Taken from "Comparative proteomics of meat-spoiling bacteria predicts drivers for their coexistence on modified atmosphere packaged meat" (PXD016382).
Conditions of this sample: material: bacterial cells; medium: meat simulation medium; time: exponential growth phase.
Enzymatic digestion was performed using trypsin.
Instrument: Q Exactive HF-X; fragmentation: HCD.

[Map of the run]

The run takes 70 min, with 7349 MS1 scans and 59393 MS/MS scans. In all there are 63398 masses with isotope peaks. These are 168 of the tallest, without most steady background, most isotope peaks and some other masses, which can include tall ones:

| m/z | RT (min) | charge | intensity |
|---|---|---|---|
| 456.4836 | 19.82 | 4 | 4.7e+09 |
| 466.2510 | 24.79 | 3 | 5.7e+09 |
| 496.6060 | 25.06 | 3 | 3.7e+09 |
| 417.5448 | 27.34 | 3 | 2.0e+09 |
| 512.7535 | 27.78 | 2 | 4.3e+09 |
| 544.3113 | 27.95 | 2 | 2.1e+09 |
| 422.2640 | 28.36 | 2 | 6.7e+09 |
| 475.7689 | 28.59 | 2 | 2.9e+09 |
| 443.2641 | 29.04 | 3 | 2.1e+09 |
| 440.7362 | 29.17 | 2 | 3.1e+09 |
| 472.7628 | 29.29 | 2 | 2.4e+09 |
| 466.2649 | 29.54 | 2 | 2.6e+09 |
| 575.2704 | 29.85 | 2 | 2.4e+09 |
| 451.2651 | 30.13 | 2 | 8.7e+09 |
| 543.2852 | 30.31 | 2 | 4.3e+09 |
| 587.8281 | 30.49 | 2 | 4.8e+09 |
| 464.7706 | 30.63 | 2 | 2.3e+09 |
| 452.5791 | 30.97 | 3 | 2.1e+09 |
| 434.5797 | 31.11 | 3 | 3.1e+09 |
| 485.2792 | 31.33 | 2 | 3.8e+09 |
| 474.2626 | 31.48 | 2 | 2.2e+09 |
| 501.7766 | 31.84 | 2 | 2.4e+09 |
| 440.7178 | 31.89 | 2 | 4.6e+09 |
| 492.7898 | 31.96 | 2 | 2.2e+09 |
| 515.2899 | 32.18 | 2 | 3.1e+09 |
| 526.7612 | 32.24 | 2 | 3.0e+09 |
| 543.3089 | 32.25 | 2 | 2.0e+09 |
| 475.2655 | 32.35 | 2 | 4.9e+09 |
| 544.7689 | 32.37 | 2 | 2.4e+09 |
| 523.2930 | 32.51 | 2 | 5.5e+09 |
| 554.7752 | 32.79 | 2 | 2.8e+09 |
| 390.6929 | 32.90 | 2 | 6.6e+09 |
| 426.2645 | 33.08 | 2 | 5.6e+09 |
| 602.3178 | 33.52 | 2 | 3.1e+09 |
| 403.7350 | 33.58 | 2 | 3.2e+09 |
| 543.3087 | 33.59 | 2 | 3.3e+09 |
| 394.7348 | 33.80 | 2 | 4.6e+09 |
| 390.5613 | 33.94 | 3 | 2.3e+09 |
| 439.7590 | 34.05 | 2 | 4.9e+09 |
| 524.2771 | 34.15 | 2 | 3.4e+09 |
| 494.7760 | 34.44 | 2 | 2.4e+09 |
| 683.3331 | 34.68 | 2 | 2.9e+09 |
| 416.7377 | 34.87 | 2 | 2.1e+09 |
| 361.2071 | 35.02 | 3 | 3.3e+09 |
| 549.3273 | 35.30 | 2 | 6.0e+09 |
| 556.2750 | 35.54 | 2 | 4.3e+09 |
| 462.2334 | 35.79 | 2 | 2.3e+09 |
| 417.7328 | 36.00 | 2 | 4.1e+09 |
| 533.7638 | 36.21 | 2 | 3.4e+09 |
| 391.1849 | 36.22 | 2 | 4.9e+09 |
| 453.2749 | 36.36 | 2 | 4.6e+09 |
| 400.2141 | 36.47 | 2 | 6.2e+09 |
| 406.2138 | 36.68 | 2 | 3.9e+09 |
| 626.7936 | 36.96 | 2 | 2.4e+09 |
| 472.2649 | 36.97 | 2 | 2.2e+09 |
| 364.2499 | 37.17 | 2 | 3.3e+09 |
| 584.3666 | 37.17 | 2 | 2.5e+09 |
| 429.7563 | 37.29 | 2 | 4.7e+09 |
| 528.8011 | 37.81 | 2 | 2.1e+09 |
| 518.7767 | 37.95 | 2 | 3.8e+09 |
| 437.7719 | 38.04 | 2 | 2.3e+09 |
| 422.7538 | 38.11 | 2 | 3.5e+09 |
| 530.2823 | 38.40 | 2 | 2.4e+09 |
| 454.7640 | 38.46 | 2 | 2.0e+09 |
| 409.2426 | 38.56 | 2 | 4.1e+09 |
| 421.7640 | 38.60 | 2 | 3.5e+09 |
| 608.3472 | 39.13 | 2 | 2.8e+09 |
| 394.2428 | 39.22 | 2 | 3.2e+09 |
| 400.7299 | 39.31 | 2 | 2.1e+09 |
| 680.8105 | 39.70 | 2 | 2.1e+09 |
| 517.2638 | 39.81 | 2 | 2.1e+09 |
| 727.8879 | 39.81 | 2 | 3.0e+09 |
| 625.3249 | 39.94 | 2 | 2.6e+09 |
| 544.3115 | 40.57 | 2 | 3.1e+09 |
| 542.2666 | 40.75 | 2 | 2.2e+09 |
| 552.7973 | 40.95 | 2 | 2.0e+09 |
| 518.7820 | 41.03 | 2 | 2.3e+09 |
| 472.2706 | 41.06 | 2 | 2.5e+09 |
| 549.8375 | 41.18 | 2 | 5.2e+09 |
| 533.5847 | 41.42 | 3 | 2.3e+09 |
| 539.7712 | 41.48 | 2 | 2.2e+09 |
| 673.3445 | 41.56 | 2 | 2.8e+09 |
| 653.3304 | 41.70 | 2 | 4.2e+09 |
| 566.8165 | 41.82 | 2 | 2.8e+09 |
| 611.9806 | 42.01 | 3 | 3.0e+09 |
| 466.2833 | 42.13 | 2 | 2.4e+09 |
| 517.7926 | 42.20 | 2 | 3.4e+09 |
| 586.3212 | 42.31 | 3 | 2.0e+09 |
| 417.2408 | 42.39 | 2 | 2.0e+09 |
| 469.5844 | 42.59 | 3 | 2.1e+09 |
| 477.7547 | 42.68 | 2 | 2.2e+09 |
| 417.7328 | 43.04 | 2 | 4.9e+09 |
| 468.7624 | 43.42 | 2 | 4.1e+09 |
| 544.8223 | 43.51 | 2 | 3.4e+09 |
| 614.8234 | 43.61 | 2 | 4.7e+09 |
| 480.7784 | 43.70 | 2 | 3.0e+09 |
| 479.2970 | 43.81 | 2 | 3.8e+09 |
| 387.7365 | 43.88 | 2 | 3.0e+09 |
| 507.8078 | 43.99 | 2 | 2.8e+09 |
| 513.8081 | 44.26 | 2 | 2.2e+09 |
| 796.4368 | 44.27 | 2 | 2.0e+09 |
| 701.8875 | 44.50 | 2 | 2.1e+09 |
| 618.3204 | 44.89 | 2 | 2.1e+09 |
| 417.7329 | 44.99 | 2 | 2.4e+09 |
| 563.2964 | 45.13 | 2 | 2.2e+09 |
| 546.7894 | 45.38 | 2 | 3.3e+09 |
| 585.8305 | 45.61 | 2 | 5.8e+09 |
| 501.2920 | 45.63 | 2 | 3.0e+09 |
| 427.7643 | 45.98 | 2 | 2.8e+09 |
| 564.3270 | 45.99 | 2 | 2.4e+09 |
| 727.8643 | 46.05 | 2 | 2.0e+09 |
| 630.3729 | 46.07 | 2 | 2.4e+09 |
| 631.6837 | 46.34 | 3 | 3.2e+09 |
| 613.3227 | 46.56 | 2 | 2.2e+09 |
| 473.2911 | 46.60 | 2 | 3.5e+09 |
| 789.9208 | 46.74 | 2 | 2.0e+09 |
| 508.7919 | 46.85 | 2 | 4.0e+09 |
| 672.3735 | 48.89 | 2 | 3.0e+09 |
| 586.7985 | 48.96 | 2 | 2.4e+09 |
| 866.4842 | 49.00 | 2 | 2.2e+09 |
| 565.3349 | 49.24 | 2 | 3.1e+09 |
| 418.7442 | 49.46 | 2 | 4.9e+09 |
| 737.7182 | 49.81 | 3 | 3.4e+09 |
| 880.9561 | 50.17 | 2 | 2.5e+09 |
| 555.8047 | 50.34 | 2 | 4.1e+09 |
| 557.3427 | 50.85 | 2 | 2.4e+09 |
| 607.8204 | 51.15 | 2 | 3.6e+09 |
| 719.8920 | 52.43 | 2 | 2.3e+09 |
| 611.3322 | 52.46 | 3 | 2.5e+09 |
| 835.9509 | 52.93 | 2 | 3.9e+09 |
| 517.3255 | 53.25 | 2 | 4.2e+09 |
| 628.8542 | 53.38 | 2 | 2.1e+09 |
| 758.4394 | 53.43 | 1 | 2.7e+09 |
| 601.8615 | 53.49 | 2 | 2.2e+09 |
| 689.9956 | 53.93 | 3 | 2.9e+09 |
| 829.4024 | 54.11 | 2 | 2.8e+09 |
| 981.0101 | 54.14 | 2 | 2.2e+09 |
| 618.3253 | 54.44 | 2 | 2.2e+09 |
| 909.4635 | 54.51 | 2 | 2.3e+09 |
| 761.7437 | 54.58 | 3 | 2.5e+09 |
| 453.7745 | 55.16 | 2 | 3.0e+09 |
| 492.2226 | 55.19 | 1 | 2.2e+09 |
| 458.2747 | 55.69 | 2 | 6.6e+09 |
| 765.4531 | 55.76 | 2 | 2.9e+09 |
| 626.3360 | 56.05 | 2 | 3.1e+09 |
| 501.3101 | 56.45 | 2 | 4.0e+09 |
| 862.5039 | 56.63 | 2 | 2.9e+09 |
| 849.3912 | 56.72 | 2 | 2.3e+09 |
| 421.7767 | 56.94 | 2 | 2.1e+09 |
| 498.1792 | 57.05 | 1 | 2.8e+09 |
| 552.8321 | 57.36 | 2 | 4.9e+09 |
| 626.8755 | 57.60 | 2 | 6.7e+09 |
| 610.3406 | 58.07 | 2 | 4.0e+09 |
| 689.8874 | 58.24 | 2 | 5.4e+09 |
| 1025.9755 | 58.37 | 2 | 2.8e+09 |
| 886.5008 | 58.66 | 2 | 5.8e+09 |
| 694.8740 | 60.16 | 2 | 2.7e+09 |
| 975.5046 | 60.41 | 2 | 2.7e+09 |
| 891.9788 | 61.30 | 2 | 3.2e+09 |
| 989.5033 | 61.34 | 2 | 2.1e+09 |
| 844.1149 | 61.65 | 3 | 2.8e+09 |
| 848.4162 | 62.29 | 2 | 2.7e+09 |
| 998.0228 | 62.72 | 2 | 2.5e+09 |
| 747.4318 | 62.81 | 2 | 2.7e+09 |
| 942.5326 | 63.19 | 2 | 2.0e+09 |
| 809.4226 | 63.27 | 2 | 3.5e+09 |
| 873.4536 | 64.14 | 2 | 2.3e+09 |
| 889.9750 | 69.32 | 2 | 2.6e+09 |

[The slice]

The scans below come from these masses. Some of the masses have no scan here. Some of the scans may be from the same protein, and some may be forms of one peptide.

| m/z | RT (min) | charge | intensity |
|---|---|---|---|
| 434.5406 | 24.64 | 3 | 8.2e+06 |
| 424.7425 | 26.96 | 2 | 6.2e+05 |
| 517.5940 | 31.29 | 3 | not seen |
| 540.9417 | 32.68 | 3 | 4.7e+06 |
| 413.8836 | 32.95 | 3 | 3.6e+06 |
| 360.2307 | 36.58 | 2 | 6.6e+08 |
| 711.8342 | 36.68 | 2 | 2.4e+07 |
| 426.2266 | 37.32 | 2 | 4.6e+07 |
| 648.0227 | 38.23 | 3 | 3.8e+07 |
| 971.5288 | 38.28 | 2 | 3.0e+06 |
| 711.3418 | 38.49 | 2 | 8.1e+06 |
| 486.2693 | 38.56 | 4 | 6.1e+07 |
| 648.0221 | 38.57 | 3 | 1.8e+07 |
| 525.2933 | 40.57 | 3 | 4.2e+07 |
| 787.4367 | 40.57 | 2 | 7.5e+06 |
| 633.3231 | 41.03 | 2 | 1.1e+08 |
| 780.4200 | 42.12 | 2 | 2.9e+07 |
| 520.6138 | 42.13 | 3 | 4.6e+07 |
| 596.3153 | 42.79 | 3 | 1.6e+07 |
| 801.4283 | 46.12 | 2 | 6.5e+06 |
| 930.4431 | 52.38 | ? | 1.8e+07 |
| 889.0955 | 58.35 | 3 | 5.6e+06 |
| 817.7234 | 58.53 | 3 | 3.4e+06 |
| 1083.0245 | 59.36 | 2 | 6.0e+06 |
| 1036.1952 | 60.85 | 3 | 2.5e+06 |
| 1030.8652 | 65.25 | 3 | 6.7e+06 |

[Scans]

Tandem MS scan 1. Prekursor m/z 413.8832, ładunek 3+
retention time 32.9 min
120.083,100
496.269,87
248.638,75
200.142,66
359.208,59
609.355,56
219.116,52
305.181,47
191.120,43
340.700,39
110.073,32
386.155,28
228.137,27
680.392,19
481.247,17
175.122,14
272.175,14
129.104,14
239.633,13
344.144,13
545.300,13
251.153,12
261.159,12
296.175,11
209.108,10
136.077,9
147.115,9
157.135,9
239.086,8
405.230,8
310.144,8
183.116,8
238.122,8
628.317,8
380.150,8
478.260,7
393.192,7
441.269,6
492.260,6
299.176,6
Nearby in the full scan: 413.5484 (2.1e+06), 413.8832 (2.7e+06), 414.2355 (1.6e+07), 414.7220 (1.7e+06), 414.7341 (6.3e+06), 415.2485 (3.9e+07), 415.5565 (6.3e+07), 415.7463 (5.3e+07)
Best match: AHTTVTFGYNK at M+1
Certainty: weak, 50%
Protein: NAD(P)H-hydrate epimerase (nnrE, A0A9Q3SY83), if the peptide is right
Explained peaks:
120.083	F immonium
110.073	H immonium
481.247	y4
129.104	y1-H2O
261.159	y2
136.077	Y immonium
147.115	y1
628.317	y5
393.192	b4-H2O
492.260	b5-H2O

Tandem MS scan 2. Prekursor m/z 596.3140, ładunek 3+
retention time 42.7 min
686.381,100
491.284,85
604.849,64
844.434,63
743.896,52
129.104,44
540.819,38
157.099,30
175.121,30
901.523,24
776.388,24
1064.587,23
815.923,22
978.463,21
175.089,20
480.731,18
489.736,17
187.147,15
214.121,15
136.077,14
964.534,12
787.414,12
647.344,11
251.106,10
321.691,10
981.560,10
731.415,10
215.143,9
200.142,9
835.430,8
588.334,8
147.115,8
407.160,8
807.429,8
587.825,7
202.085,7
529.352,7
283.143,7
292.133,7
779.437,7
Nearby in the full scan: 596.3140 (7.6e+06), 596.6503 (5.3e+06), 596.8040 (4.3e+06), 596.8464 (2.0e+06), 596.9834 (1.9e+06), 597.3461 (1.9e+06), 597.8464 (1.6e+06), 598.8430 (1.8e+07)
Best match: VGGSN[Deamidated]YQVPIEVRPDR
Certainty: very strong, 99%
Protein: Small ribosomal subunit protein uS7 (rpsG, A0A9Q3XSI5)
Explained peaks:
686.381	y11²⁺
491.284	y8²⁺
604.849	y10²⁺
844.434	y15²⁺
743.896	y12²⁺
129.104	a2
540.819	y9²⁺
157.099	b2
175.121	y1
815.923	y14²⁺
214.121	b3
136.077	Y immonium
964.534	y8-NH3
787.414	y13²⁺
321.691	y5²⁺
981.560	y8
835.430	y15-H2O²⁺
407.160	int(N[Deamidated]YQ)
202.085	int(GGS)
283.143	b4-H2O
292.133	int(YQ)

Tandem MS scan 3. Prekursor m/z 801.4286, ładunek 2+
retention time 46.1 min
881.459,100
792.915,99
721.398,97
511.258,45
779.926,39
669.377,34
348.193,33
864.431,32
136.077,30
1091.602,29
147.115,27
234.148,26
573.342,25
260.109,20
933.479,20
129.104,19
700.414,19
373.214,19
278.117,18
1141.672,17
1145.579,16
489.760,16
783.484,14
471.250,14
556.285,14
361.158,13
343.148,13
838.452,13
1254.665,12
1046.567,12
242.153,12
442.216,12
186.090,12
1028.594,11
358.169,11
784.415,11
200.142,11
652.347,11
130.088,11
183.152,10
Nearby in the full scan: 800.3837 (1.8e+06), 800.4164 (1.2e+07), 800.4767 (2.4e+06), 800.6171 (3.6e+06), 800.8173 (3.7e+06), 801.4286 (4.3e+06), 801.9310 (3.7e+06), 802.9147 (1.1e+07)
Best match: [Carbamyl]-RQEVLPDPIYNSK
Certainty: weak, 60%
Protein: Small ribosomal subunit protein uS7 (rpsG, A0A9Q3XSI5), if the peptide is right
Explained peaks:
881.459	b7
792.915	precursor-NH3²⁺
721.398	y6
511.258	y4
669.377	b5
348.193	y3
864.431	b7-NH3
136.077	Y immonium
1091.602	b9
147.115	y1
234.148	y2
933.479	y8
129.104	y1-H2O
278.117	int(YN)
489.760	b8²⁺
1254.665	b10
1046.567	y9
652.347	b5-NH3
130.088	y1-NH3

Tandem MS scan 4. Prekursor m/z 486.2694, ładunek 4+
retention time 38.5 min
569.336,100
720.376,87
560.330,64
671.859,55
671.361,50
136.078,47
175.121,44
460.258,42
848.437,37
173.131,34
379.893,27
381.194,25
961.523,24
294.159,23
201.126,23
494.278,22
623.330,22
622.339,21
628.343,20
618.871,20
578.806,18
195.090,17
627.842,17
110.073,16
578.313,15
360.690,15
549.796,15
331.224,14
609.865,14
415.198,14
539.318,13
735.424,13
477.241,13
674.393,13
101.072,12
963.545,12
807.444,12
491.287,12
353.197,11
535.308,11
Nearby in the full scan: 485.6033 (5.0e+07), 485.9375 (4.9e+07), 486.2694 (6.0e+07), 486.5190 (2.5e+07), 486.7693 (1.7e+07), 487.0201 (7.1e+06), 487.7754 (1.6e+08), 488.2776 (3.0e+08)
Best match: VGGSNYQVPIEVRPDRR
Certainty: strong, 90%
Protein: Small ribosomal subunit protein uS7 (rpsG, A0A9Q3XSI5)
Explained peaks:
569.336	y9²⁺
560.330	y9-H2O²⁺
136.078	Y immonium
175.121	y1
379.893	y9³⁺
618.871	y10²⁺
331.224	y2
609.865	y10-H2O²⁺
415.198	b5
674.393	y11-NH3²⁺
101.072	Q immonium
Looks chimeric with: LSVGHIQPYSTPR/3 at m/z 485.60, with b2 201.126, y4 460.258, b5 494.278, y6 720.376, b7 735.424, y7 848.437, y8 961.523

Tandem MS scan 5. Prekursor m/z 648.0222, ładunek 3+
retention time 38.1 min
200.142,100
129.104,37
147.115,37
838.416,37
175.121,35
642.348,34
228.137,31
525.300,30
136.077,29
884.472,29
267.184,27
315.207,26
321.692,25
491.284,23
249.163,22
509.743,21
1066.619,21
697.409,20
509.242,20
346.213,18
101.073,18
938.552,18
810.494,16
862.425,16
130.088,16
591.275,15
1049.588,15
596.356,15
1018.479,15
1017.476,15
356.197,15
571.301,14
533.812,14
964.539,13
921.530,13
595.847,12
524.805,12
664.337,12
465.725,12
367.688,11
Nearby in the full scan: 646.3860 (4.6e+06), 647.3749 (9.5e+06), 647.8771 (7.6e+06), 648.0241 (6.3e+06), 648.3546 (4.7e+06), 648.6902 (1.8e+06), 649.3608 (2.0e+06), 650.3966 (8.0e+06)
Compared with scan 2, the neutral mass is about 155.12 Da heavier. Shared peaks include scan 2's y1, y5²⁺ and y8²⁺.
Best match: RVGGSNYQVPIEVRPDR
Certainty: strong, 90%
Protein: Small ribosomal subunit protein uS7 (rpsG, A0A9Q3XSI5)
Explained peaks:
175.121	y1
642.348	precursor-NH3³⁺
525.300	y4-H2O
136.077	Y immonium
884.472	b16²⁺
321.692	y5²⁺
491.284	y8²⁺
101.073	Q immonium
862.425	b8
571.301	b6
964.539	y8-NH3
595.847	y10-H2O²⁺
367.688	b7²⁺
Looks chimeric with: NIQQLTHIAQK/2 at m/z 647.38, with y1 147.115, b2 228.137, y3 346.213, b3 356.197, y5 596.356, y6 697.409, y7 810.494, y8 938.552, y9 1066.619

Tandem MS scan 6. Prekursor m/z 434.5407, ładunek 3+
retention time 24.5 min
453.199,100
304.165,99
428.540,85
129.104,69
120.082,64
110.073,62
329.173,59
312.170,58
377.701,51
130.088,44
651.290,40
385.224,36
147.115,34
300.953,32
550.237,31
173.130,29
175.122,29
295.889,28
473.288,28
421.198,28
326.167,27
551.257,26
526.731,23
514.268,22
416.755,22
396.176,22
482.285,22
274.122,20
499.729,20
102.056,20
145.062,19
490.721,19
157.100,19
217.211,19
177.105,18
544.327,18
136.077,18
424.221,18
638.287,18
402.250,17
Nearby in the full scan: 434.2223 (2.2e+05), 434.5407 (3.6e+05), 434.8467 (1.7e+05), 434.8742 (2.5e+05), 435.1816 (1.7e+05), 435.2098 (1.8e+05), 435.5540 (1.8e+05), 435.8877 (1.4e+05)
Best match: LRN[Deamidated]EHTMDER
Certainty: very strong, 98%
Protein: Small ribosomal subunit protein uS7 (rpsG, A0A9Q3XSI5)
Explained peaks:
304.165	y2
428.540	precursor-H2O³⁺
110.073	H immonium
651.290	y5
385.224	b3
550.237	y4
175.122	y1
326.167	b5²⁺
514.268	b4
499.729	b8²⁺
102.056	E immonium
490.721	b8-H2O²⁺

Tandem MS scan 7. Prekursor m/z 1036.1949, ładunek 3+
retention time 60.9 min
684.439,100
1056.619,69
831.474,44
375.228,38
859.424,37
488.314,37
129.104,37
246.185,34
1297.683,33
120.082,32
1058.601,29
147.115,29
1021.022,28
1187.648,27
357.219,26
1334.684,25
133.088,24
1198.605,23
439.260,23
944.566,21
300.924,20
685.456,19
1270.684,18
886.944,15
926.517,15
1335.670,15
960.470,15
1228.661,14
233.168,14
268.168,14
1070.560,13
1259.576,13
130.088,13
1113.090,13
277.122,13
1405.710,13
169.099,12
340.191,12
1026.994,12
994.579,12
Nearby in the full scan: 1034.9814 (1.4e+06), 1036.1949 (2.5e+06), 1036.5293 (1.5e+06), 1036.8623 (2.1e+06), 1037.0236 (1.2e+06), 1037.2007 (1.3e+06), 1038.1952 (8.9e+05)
Best match: IKESTGNEPLEVFEQAM[Oxidation]ENIM[Oxidation]PVLEVK
Certainty: very strong, 99%
Protein: Small ribosomal subunit protein uS7 (rpsG, A0A9Q3XSI5)
Explained peaks:
684.439	y6
831.474	y7
375.228	y3
859.424	b8
488.314	y4
129.104	y1-H2O
246.185	y2
1297.683	b12
120.082	F immonium
1058.601	y9
147.115	y1
1187.648	y10
357.219	y3-H2O
1334.684	y11
1198.605	b11
439.260	int(PLEV)
944.566	y8
1270.684	y11-CH4SO
886.944	b16²⁺
960.470	b17²⁺
130.088	y1-NH3
277.122	int(FE)
1405.710	y12
340.191	int(EPL)

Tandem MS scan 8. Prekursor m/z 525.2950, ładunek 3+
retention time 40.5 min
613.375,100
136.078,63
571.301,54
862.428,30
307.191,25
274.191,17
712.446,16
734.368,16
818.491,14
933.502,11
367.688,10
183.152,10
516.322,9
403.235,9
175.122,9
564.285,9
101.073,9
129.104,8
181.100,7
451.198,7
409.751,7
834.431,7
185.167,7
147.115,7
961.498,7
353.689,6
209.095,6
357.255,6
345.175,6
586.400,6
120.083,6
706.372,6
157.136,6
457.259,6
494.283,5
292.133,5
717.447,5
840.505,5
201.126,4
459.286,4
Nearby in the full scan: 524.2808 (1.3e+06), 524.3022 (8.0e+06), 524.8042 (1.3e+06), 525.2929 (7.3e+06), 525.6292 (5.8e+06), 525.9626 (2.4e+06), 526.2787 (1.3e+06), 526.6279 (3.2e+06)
Against scan 5, the neutral mass is about 368.18 Da lighter. Shared peaks include that scan's b6, b7²⁺, b8 and y1. Moved by the same mass, divided by the ion's charge: scan 5's y8²⁺ to 307.191 (y5²⁺ here).
Best match: RVGGSNYQVPIEVR
Certainty: very strong, 99%
Protein: Small ribosomal subunit protein uS7 (rpsG, A0A9Q3XSI5)
Explained peaks:
613.375	y5
136.078	Y immonium
571.301	b6
862.428	b8
307.191	y5²⁺
274.191	y2
712.446	y6
734.368	b7
933.502	a9
367.688	b7²⁺
516.322	y4
403.235	y3
175.122	y1
101.073	Q immonium
834.431	a8
961.498	b9
120.083	b2-NH3²⁺
706.372	a7
457.259	b5
292.133	int(YQ)
840.505	y7

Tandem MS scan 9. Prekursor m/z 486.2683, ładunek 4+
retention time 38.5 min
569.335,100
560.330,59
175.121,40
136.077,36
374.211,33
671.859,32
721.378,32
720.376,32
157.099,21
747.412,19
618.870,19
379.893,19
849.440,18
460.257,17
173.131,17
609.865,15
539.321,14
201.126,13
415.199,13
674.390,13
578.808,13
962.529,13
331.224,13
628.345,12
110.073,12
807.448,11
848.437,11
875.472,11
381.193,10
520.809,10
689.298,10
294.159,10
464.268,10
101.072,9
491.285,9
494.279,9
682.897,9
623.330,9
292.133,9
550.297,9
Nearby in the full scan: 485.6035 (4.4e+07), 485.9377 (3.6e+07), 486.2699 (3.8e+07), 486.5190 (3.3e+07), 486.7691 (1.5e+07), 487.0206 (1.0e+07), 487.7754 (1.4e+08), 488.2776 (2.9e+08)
The same precursor as scan 4 and at about the same time. Recurring here: scan 4's b5, y1, y2, y9²⁺, y9³⁺ and y10²⁺.
Best match: VGGSNYQVPIEVRPDRR
Certainty: very strong, 99%
Protein: Small ribosomal subunit protein uS7 (rpsG, A0A9Q3XSI5)
Explained peaks:
569.335	y9²⁺
560.330	y9-H2O²⁺
175.121	y1
136.077	Y immonium
157.099	b2
618.870	y10²⁺
379.893	y9³⁺
609.865	y10-H2O²⁺
415.199	b5
674.390	y11-NH3²⁺
331.224	y2
875.472	b16-H2O²⁺
520.809	y8²⁺
689.298	b7-NH3
464.268	y7²⁺
101.072	Q immonium
682.897	y11²⁺
292.133	int(YQ)
Looks chimeric with: LSVGHIQPYSTPR/3 at m/z 485.60, with b2 201.126, y4 460.257, b5 494.279, y6 720.376, y7 848.437

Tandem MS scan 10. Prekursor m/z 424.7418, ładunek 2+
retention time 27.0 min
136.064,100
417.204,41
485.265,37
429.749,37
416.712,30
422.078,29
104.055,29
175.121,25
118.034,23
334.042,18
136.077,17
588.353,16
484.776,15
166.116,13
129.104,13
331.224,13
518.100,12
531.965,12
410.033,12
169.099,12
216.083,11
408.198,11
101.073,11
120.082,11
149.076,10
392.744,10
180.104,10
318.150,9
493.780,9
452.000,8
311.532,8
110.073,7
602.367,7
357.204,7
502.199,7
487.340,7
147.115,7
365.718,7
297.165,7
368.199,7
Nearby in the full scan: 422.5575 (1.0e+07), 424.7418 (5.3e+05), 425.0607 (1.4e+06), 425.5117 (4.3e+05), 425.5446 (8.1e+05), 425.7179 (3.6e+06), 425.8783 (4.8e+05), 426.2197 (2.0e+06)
Best match: LM[Oxidation]LDGKR
Certainty: strong, 90%
Protein: Small ribosomal subunit protein uS7 (rpsG, A0A9Q3XSI5)
Explained peaks:
104.055	M immonium
175.121	y1
588.353	y5
368.199	y6²⁺

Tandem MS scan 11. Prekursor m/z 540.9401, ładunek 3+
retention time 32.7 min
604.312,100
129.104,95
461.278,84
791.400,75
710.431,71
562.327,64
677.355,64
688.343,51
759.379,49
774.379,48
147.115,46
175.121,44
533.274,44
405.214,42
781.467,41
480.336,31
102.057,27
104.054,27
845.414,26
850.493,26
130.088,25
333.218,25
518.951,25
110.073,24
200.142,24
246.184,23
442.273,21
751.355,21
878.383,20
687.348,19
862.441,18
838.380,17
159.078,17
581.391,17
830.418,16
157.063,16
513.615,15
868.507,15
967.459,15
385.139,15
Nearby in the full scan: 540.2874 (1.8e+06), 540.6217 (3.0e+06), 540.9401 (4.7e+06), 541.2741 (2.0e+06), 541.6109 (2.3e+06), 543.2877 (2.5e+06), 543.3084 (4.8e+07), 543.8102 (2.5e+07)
Best match: AKEIMDAANDTGASVK
Certainty: very strong, 99%
Protein: Small ribosomal subunit protein uS7 (rpsG, A0A9Q3XSI5)
Explained peaks:
129.104	y1-H2O
461.278	y5
791.400	y8
562.327	y6
677.355	y7
688.343	b6
759.379	b7
774.379	y8-NH3
147.115	y1
102.057	E immonium
104.054	M immonium
845.414	y9-NH3
130.088	y1-NH3
333.218	y3
200.142	b2
246.184	y2
442.273	b4
862.441	y9
159.078	int(TG)
830.418	b8

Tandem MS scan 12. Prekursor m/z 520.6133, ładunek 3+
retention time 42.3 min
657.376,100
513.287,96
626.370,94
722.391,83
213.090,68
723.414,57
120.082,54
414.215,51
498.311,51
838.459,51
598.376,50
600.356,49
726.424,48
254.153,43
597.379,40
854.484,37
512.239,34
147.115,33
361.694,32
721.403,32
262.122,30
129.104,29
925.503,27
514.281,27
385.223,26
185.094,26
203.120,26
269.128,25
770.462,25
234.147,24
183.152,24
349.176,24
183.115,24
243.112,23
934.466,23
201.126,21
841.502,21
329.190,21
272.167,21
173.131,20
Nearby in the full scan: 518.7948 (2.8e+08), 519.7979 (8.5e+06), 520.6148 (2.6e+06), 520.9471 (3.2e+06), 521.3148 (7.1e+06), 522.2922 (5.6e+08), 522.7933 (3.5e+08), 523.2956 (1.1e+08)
Best match: RQEVLPDPIYN[Deamidated]SK
Certainty: very strong, 99%
Protein: Small ribosomal subunit protein uS7 (rpsG, A0A9Q3XSI5)
Explained peaks:
513.287	b4
626.370	b5
722.391	y6
723.414	b6
414.215	b3
838.459	b7
598.376	a5
512.239	y4
147.115	y1
361.694	y6²⁺
129.104	y1-H2O
234.147	y2
349.176	y3
934.466	y8

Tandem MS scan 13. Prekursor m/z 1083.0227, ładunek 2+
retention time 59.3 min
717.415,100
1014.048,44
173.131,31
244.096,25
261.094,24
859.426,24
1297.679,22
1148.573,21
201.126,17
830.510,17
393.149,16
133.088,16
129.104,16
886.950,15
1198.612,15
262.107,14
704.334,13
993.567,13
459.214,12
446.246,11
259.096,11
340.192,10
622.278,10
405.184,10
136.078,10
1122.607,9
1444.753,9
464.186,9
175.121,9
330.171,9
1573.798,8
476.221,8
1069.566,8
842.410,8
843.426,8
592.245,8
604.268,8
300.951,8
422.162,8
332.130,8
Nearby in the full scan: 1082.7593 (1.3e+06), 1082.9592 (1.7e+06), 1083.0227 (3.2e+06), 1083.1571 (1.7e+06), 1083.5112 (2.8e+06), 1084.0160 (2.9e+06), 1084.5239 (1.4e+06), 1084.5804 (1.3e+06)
Compared with scan 7, the neutral mass is about 941.53 Da lighter. Recurring here: scan 7's b8, b11, b12 and b16²⁺. Shifted by that mass: scan 7's y11 to 393.149 (y3 here), y12 to 464.186 (y4 here).
Best match: IKESTGNEPLEVFEQAMEN
Certainty: very strong, 99%
Protein: Small ribosomal subunit protein uS7 (rpsG, A0A9Q3XSI5)
Explained peaks:
244.096	y2-H2O
859.426	b8
1297.679	b12
393.149	y3
886.950	b16²⁺
1198.612	b11
262.107	y2
340.192	int(EPL)
405.184	int(FEQ)
1444.753	b13
464.186	y4
1573.798	b14
476.221	int(FEQA)
1069.566	b10
592.245	y5
332.130	int(AME)

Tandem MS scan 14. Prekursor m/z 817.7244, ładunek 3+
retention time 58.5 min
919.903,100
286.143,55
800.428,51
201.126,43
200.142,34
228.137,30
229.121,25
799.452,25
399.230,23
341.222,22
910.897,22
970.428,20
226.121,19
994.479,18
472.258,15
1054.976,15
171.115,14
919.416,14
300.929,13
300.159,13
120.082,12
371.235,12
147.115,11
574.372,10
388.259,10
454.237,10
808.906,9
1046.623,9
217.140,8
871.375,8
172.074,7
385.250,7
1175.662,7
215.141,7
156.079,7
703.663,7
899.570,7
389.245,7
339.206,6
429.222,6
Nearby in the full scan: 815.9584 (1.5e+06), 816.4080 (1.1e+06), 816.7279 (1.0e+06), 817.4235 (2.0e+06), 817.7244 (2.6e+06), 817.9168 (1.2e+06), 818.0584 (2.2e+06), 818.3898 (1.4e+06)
Best match: DIGLLTPPDFSFSDTEEN[Deamidated]HSTK
Certainty: moderate, 75%
Protein: NAD(P)H-hydrate epimerase (nnrE, A0A9Q3SY83), if the peptide is right
Explained peaks:
919.903	y16²⁺
286.143	b3
201.126	a2
229.121	b2
399.230	b4
910.897	y16-H2O²⁺
970.428	y17²⁺
472.258	y4
171.115	int(IG)
120.082	F immonium
371.235	a4
147.115	y1
871.375	y15²⁺
385.250	int(GLLT)
215.141	int(LT)

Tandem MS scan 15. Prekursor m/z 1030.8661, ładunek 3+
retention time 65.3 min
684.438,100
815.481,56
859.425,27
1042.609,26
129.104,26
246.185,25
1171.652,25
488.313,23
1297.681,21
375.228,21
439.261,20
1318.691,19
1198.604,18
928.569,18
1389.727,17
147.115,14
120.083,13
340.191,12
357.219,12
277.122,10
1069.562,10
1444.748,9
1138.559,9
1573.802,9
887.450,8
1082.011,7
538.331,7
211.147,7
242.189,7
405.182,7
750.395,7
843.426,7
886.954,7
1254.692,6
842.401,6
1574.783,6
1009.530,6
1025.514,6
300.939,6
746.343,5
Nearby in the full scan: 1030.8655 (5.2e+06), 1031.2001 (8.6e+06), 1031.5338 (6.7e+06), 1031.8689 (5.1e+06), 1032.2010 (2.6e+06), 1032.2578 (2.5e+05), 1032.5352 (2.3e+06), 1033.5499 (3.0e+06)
Compared with scan 7, this peptide measures about 15.99 Da lighter. Recurring here: scan 7's b11, b12, b16²⁺, y1, y2, y3, y4 and y6. Moved by the same mass: that scan's y7 to 815.481, y8 to 928.569, y9 to 1042.609, y10 to 1171.652, y11 to 1318.691.
Best match: IKESTGNEPLEVFEQAM[Oxidation]ENIMPVLEVK
Certainty: very strong, 99%
Protein: Small ribosomal subunit protein uS7 (rpsG, A0A9Q3XSI5)
Explained peaks:
684.438	y6
815.481	y7
859.425	b8
1042.609	y9
129.104	y1-H2O
246.185	y2
1171.652	y10
488.313	y4
1297.681	b12
375.228	y3
439.261	int(PLEV)
1318.691	y11
1198.604	b11
928.569	y8
1389.727	y12
147.115	y1
120.083	F immonium
340.191	int(EPL)
357.219	y3-H2O
277.122	int(FE)
1069.562	b10
1444.748	b13
1138.559	b20²⁺
1573.802	b14
887.450	b16²⁺+i
1082.011	b19²⁺
538.331	int(PVLEV)
211.147	int(PL)
242.189	b2
405.182	int(FEQ)
750.395	y13-H2O²⁺
886.954	b16²⁺
1254.692	y11-CH4SO
842.401	b8-NH3
1009.530	precursor-CH4SO³⁺

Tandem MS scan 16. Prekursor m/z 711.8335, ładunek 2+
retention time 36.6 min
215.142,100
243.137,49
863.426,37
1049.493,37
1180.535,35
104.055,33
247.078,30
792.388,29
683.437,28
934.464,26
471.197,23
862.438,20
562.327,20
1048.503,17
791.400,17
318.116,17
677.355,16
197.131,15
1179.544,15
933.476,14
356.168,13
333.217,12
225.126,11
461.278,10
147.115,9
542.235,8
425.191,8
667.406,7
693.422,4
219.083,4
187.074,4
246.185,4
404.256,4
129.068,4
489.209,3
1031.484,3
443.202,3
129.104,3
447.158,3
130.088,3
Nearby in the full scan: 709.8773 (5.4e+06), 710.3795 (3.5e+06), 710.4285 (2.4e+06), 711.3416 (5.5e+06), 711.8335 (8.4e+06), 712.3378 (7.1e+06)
Relative to scan 11, this peptide measures about 198.15 Da lighter. Shared peaks include that scan's y1, y2, y3, y5, y6 and y7.
Best match: EIMDAAN[Deamidated]DTGASVK
Certainty: strong, 95%
Protein: Small ribosomal subunit protein uS7 (rpsG, A0A9Q3XSI5)
Explained peaks:
215.142	a2
243.137	b2
863.426	y9
1049.493	y11
1180.535	y12
104.055	M immonium
247.078	int(MD)
792.388	y8
934.464	y10
471.197	b4-H2O
562.327	y6
318.116	int(MDA)
677.355	y7
356.168	b3-H2O
333.217	y3
225.126	b2-H2O
461.278	y5
147.115	y1
542.235	b5-H2O
219.083	int(MD-CO)
187.074	int(DA)
246.185	y2
404.256	y4
129.068	int(GA)
489.209	b4
1031.484	y11-H2O
129.104	y1-H2O
130.088	y1-NH3

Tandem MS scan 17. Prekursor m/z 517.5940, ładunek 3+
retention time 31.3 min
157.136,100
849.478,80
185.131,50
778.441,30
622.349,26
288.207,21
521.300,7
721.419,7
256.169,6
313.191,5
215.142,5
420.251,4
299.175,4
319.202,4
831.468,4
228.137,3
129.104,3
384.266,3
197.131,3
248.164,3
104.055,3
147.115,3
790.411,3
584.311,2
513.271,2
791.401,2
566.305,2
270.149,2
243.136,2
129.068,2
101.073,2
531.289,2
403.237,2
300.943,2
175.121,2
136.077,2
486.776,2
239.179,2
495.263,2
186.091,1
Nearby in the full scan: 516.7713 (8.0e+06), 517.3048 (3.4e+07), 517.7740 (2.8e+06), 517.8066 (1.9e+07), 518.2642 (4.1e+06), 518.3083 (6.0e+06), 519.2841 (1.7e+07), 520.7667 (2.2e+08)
Best match: unknown

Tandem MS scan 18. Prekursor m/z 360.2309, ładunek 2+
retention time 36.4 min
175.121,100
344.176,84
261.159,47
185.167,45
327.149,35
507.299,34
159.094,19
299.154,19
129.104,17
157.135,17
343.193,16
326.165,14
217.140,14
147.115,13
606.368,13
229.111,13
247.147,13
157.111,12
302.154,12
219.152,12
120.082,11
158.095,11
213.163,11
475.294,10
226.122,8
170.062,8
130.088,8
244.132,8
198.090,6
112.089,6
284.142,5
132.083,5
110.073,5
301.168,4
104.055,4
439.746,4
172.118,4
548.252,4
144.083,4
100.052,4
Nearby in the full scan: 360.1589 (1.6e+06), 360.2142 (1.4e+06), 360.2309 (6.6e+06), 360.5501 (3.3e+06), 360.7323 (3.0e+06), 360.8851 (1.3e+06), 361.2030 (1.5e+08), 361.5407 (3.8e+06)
Best match: no peptide assigned

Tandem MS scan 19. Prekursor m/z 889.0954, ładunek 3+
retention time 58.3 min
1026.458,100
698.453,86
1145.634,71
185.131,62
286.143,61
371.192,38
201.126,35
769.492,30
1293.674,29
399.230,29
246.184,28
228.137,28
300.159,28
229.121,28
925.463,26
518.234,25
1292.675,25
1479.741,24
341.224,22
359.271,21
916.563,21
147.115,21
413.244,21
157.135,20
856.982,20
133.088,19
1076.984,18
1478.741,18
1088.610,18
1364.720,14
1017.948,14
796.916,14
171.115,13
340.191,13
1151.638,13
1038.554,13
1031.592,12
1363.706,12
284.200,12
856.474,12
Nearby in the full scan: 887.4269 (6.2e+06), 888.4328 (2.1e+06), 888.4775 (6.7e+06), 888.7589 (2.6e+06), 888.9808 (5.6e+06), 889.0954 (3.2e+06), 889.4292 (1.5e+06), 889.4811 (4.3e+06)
Best match: DIGLLTPPDFSFSDTEENHSTKDV at M+1
Certainty: weak, 60%
Protein: NAD(P)H-hydrate epimerase (nnrE, A0A9Q3SY83), if the peptide is right
Explained peaks:
1026.458	y18²⁺
286.143	b3
201.126	a2
399.230	b4
229.121	b2
1076.984	y19²⁺
1017.948	y18-NH3²⁺
284.200	int(IGL)

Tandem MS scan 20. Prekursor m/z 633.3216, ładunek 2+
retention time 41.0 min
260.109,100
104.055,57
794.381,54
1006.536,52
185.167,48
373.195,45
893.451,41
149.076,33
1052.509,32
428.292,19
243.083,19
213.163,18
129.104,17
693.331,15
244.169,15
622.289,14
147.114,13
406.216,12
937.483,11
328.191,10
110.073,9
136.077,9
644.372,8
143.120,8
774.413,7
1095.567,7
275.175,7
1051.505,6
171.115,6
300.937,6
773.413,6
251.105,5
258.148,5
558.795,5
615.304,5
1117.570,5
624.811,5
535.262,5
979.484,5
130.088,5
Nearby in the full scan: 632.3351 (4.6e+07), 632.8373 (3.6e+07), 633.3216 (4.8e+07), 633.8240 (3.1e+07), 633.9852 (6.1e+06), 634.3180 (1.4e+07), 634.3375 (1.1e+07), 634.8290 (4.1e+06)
Best match: MQLVTASEMQK
Certainty: very strong, 99%
Protein: NAD(P)H-hydrate epimerase (nnrE, A0A9Q3SY83)
Explained peaks:
260.109	b2
104.055	M immonium
794.381	y7
1006.536	y9
373.195	b3
893.451	y8
243.083	b2-NH3
129.104	y1-H2O
693.331	y6
622.289	y5
147.114	y1
406.216	y3
275.175	y2
258.148	y2-NH3
558.795	y10-H2O²⁺
1117.570	y10-NH3
624.811	precursor-NH3²⁺
535.262	y4
130.088	y1-NH3
Looks chimeric with: VLDYESEPAIK/2 at m/z 632.34, with b2 213.163, b3 328.191, y4 428.292, y6 644.372, y7 773.413, y9 1051.505

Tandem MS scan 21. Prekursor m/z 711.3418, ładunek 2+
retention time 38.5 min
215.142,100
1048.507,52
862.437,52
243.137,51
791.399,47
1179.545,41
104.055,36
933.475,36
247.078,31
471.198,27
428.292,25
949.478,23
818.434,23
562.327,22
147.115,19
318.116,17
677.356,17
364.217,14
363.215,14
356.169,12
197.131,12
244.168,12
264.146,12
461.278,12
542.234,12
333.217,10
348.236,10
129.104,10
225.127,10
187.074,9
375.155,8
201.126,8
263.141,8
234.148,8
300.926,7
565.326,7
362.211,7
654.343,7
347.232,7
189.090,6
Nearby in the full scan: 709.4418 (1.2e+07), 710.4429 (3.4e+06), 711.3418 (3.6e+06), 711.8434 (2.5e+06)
Against scan 16, the neutral mass is about 0.98 Da lighter. The peaks in common include that scan's b2, y1, y3, y5, y6 and y7. Shifted by that mass: that scan's y8 to 791.399, y9 to 862.437, y10 to 933.475, y11 to 1048.507, y12 to 1179.545.
Best match: EIMDAANDTGASVK
Certainty: very strong, 99%
Protein: Small ribosomal subunit protein uS7 (rpsG, A0A9Q3XSI5)
Explained peaks:
215.142	a2
1048.507	y11
862.437	y9
243.137	b2
791.399	y8
1179.545	y12
104.055	M immonium
933.475	y10
247.078	int(MD)
471.198	b4-H2O
562.327	y6
147.115	y1
318.116	int(MDA)
677.356	y7
356.169	b3-H2O
461.278	y5
542.234	b5-H2O
333.217	y3
129.104	y1-H2O
225.127	b2-H2O
187.074	int(DA)

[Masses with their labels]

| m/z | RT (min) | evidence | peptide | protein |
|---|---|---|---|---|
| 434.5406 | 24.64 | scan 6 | LRN[Deamidated]EHTMDER | rpsG |
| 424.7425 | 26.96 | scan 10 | LM[Oxidation]LDGKR | rpsG |
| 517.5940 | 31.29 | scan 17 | no label | - |
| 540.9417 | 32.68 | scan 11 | AKEIMDAANDTGASVK | rpsG |
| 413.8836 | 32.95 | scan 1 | AHTTVTFGYNK at M+1 (only a guess) | nnrE, if the peptide is right |
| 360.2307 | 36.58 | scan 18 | no label | - |
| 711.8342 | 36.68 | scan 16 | EIMDAAN[Deamidated]DTGASVK | rpsG |
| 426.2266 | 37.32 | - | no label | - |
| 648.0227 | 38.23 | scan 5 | RVGGSNYQVPIEVRPDR | rpsG |
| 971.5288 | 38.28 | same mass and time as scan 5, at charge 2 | RVGGSNYQVPIEVRPDR | rpsG |
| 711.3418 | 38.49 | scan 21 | EIMDAANDTGASVK | rpsG |
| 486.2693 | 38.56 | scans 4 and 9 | VGGSNYQVPIEVRPDRR | rpsG |
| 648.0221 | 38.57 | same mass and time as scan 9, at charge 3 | VGGSNYQVPIEVRPDRR | rpsG |
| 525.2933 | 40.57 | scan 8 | RVGGSNYQVPIEVR | rpsG |
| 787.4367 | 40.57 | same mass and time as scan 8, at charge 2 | RVGGSNYQVPIEVR | rpsG |
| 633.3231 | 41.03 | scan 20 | MQLVTASEMQK | nnrE |
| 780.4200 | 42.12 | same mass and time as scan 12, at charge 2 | RQEVLPDPIYN[Deamidated]SK | rpsG |
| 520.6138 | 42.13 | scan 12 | RQEVLPDPIYN[Deamidated]SK | rpsG |
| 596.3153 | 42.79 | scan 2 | VGGSN[Deamidated]YQVPIEVRPDR | rpsG |
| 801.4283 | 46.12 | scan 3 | [Carbamyl]-RQEVLPDPIYNSK (uncertain) | rpsG, if the peptide is right |
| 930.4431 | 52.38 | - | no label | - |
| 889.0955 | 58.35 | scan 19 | DIGLLTPPDFSFSDTEENHSTKDV at M+1 (uncertain) | nnrE, if the peptide is right |
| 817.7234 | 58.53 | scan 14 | DIGLLTPPDFSFSDTEEN[Deamidated]HSTK (uncertain) | nnrE, if the peptide is right |
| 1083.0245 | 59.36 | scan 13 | IKESTGNEPLEVFEQAMEN | rpsG |
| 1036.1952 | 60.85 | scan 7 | IKESTGNEPLEVFEQAM[Oxidation]ENIM[Oxidation]PVLEVK | rpsG |
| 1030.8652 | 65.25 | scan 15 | IKESTGNEPLEVFEQAM[Oxidation]ENIMPVLEVK | rpsG |

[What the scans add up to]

- Scans 2, 4, 5, 6, 7, 8, 9, 10, 11, 12, 13, 15, 16 and 21: 11 peptides of Small ribosomal subunit protein uS7 (rpsG, A0A9Q3XSI5). These scans cover residues 9-21, 30-36, 50-76, 79-96, 110-119 and 121-136 of its 156 residues. Scan 3 may belong here too.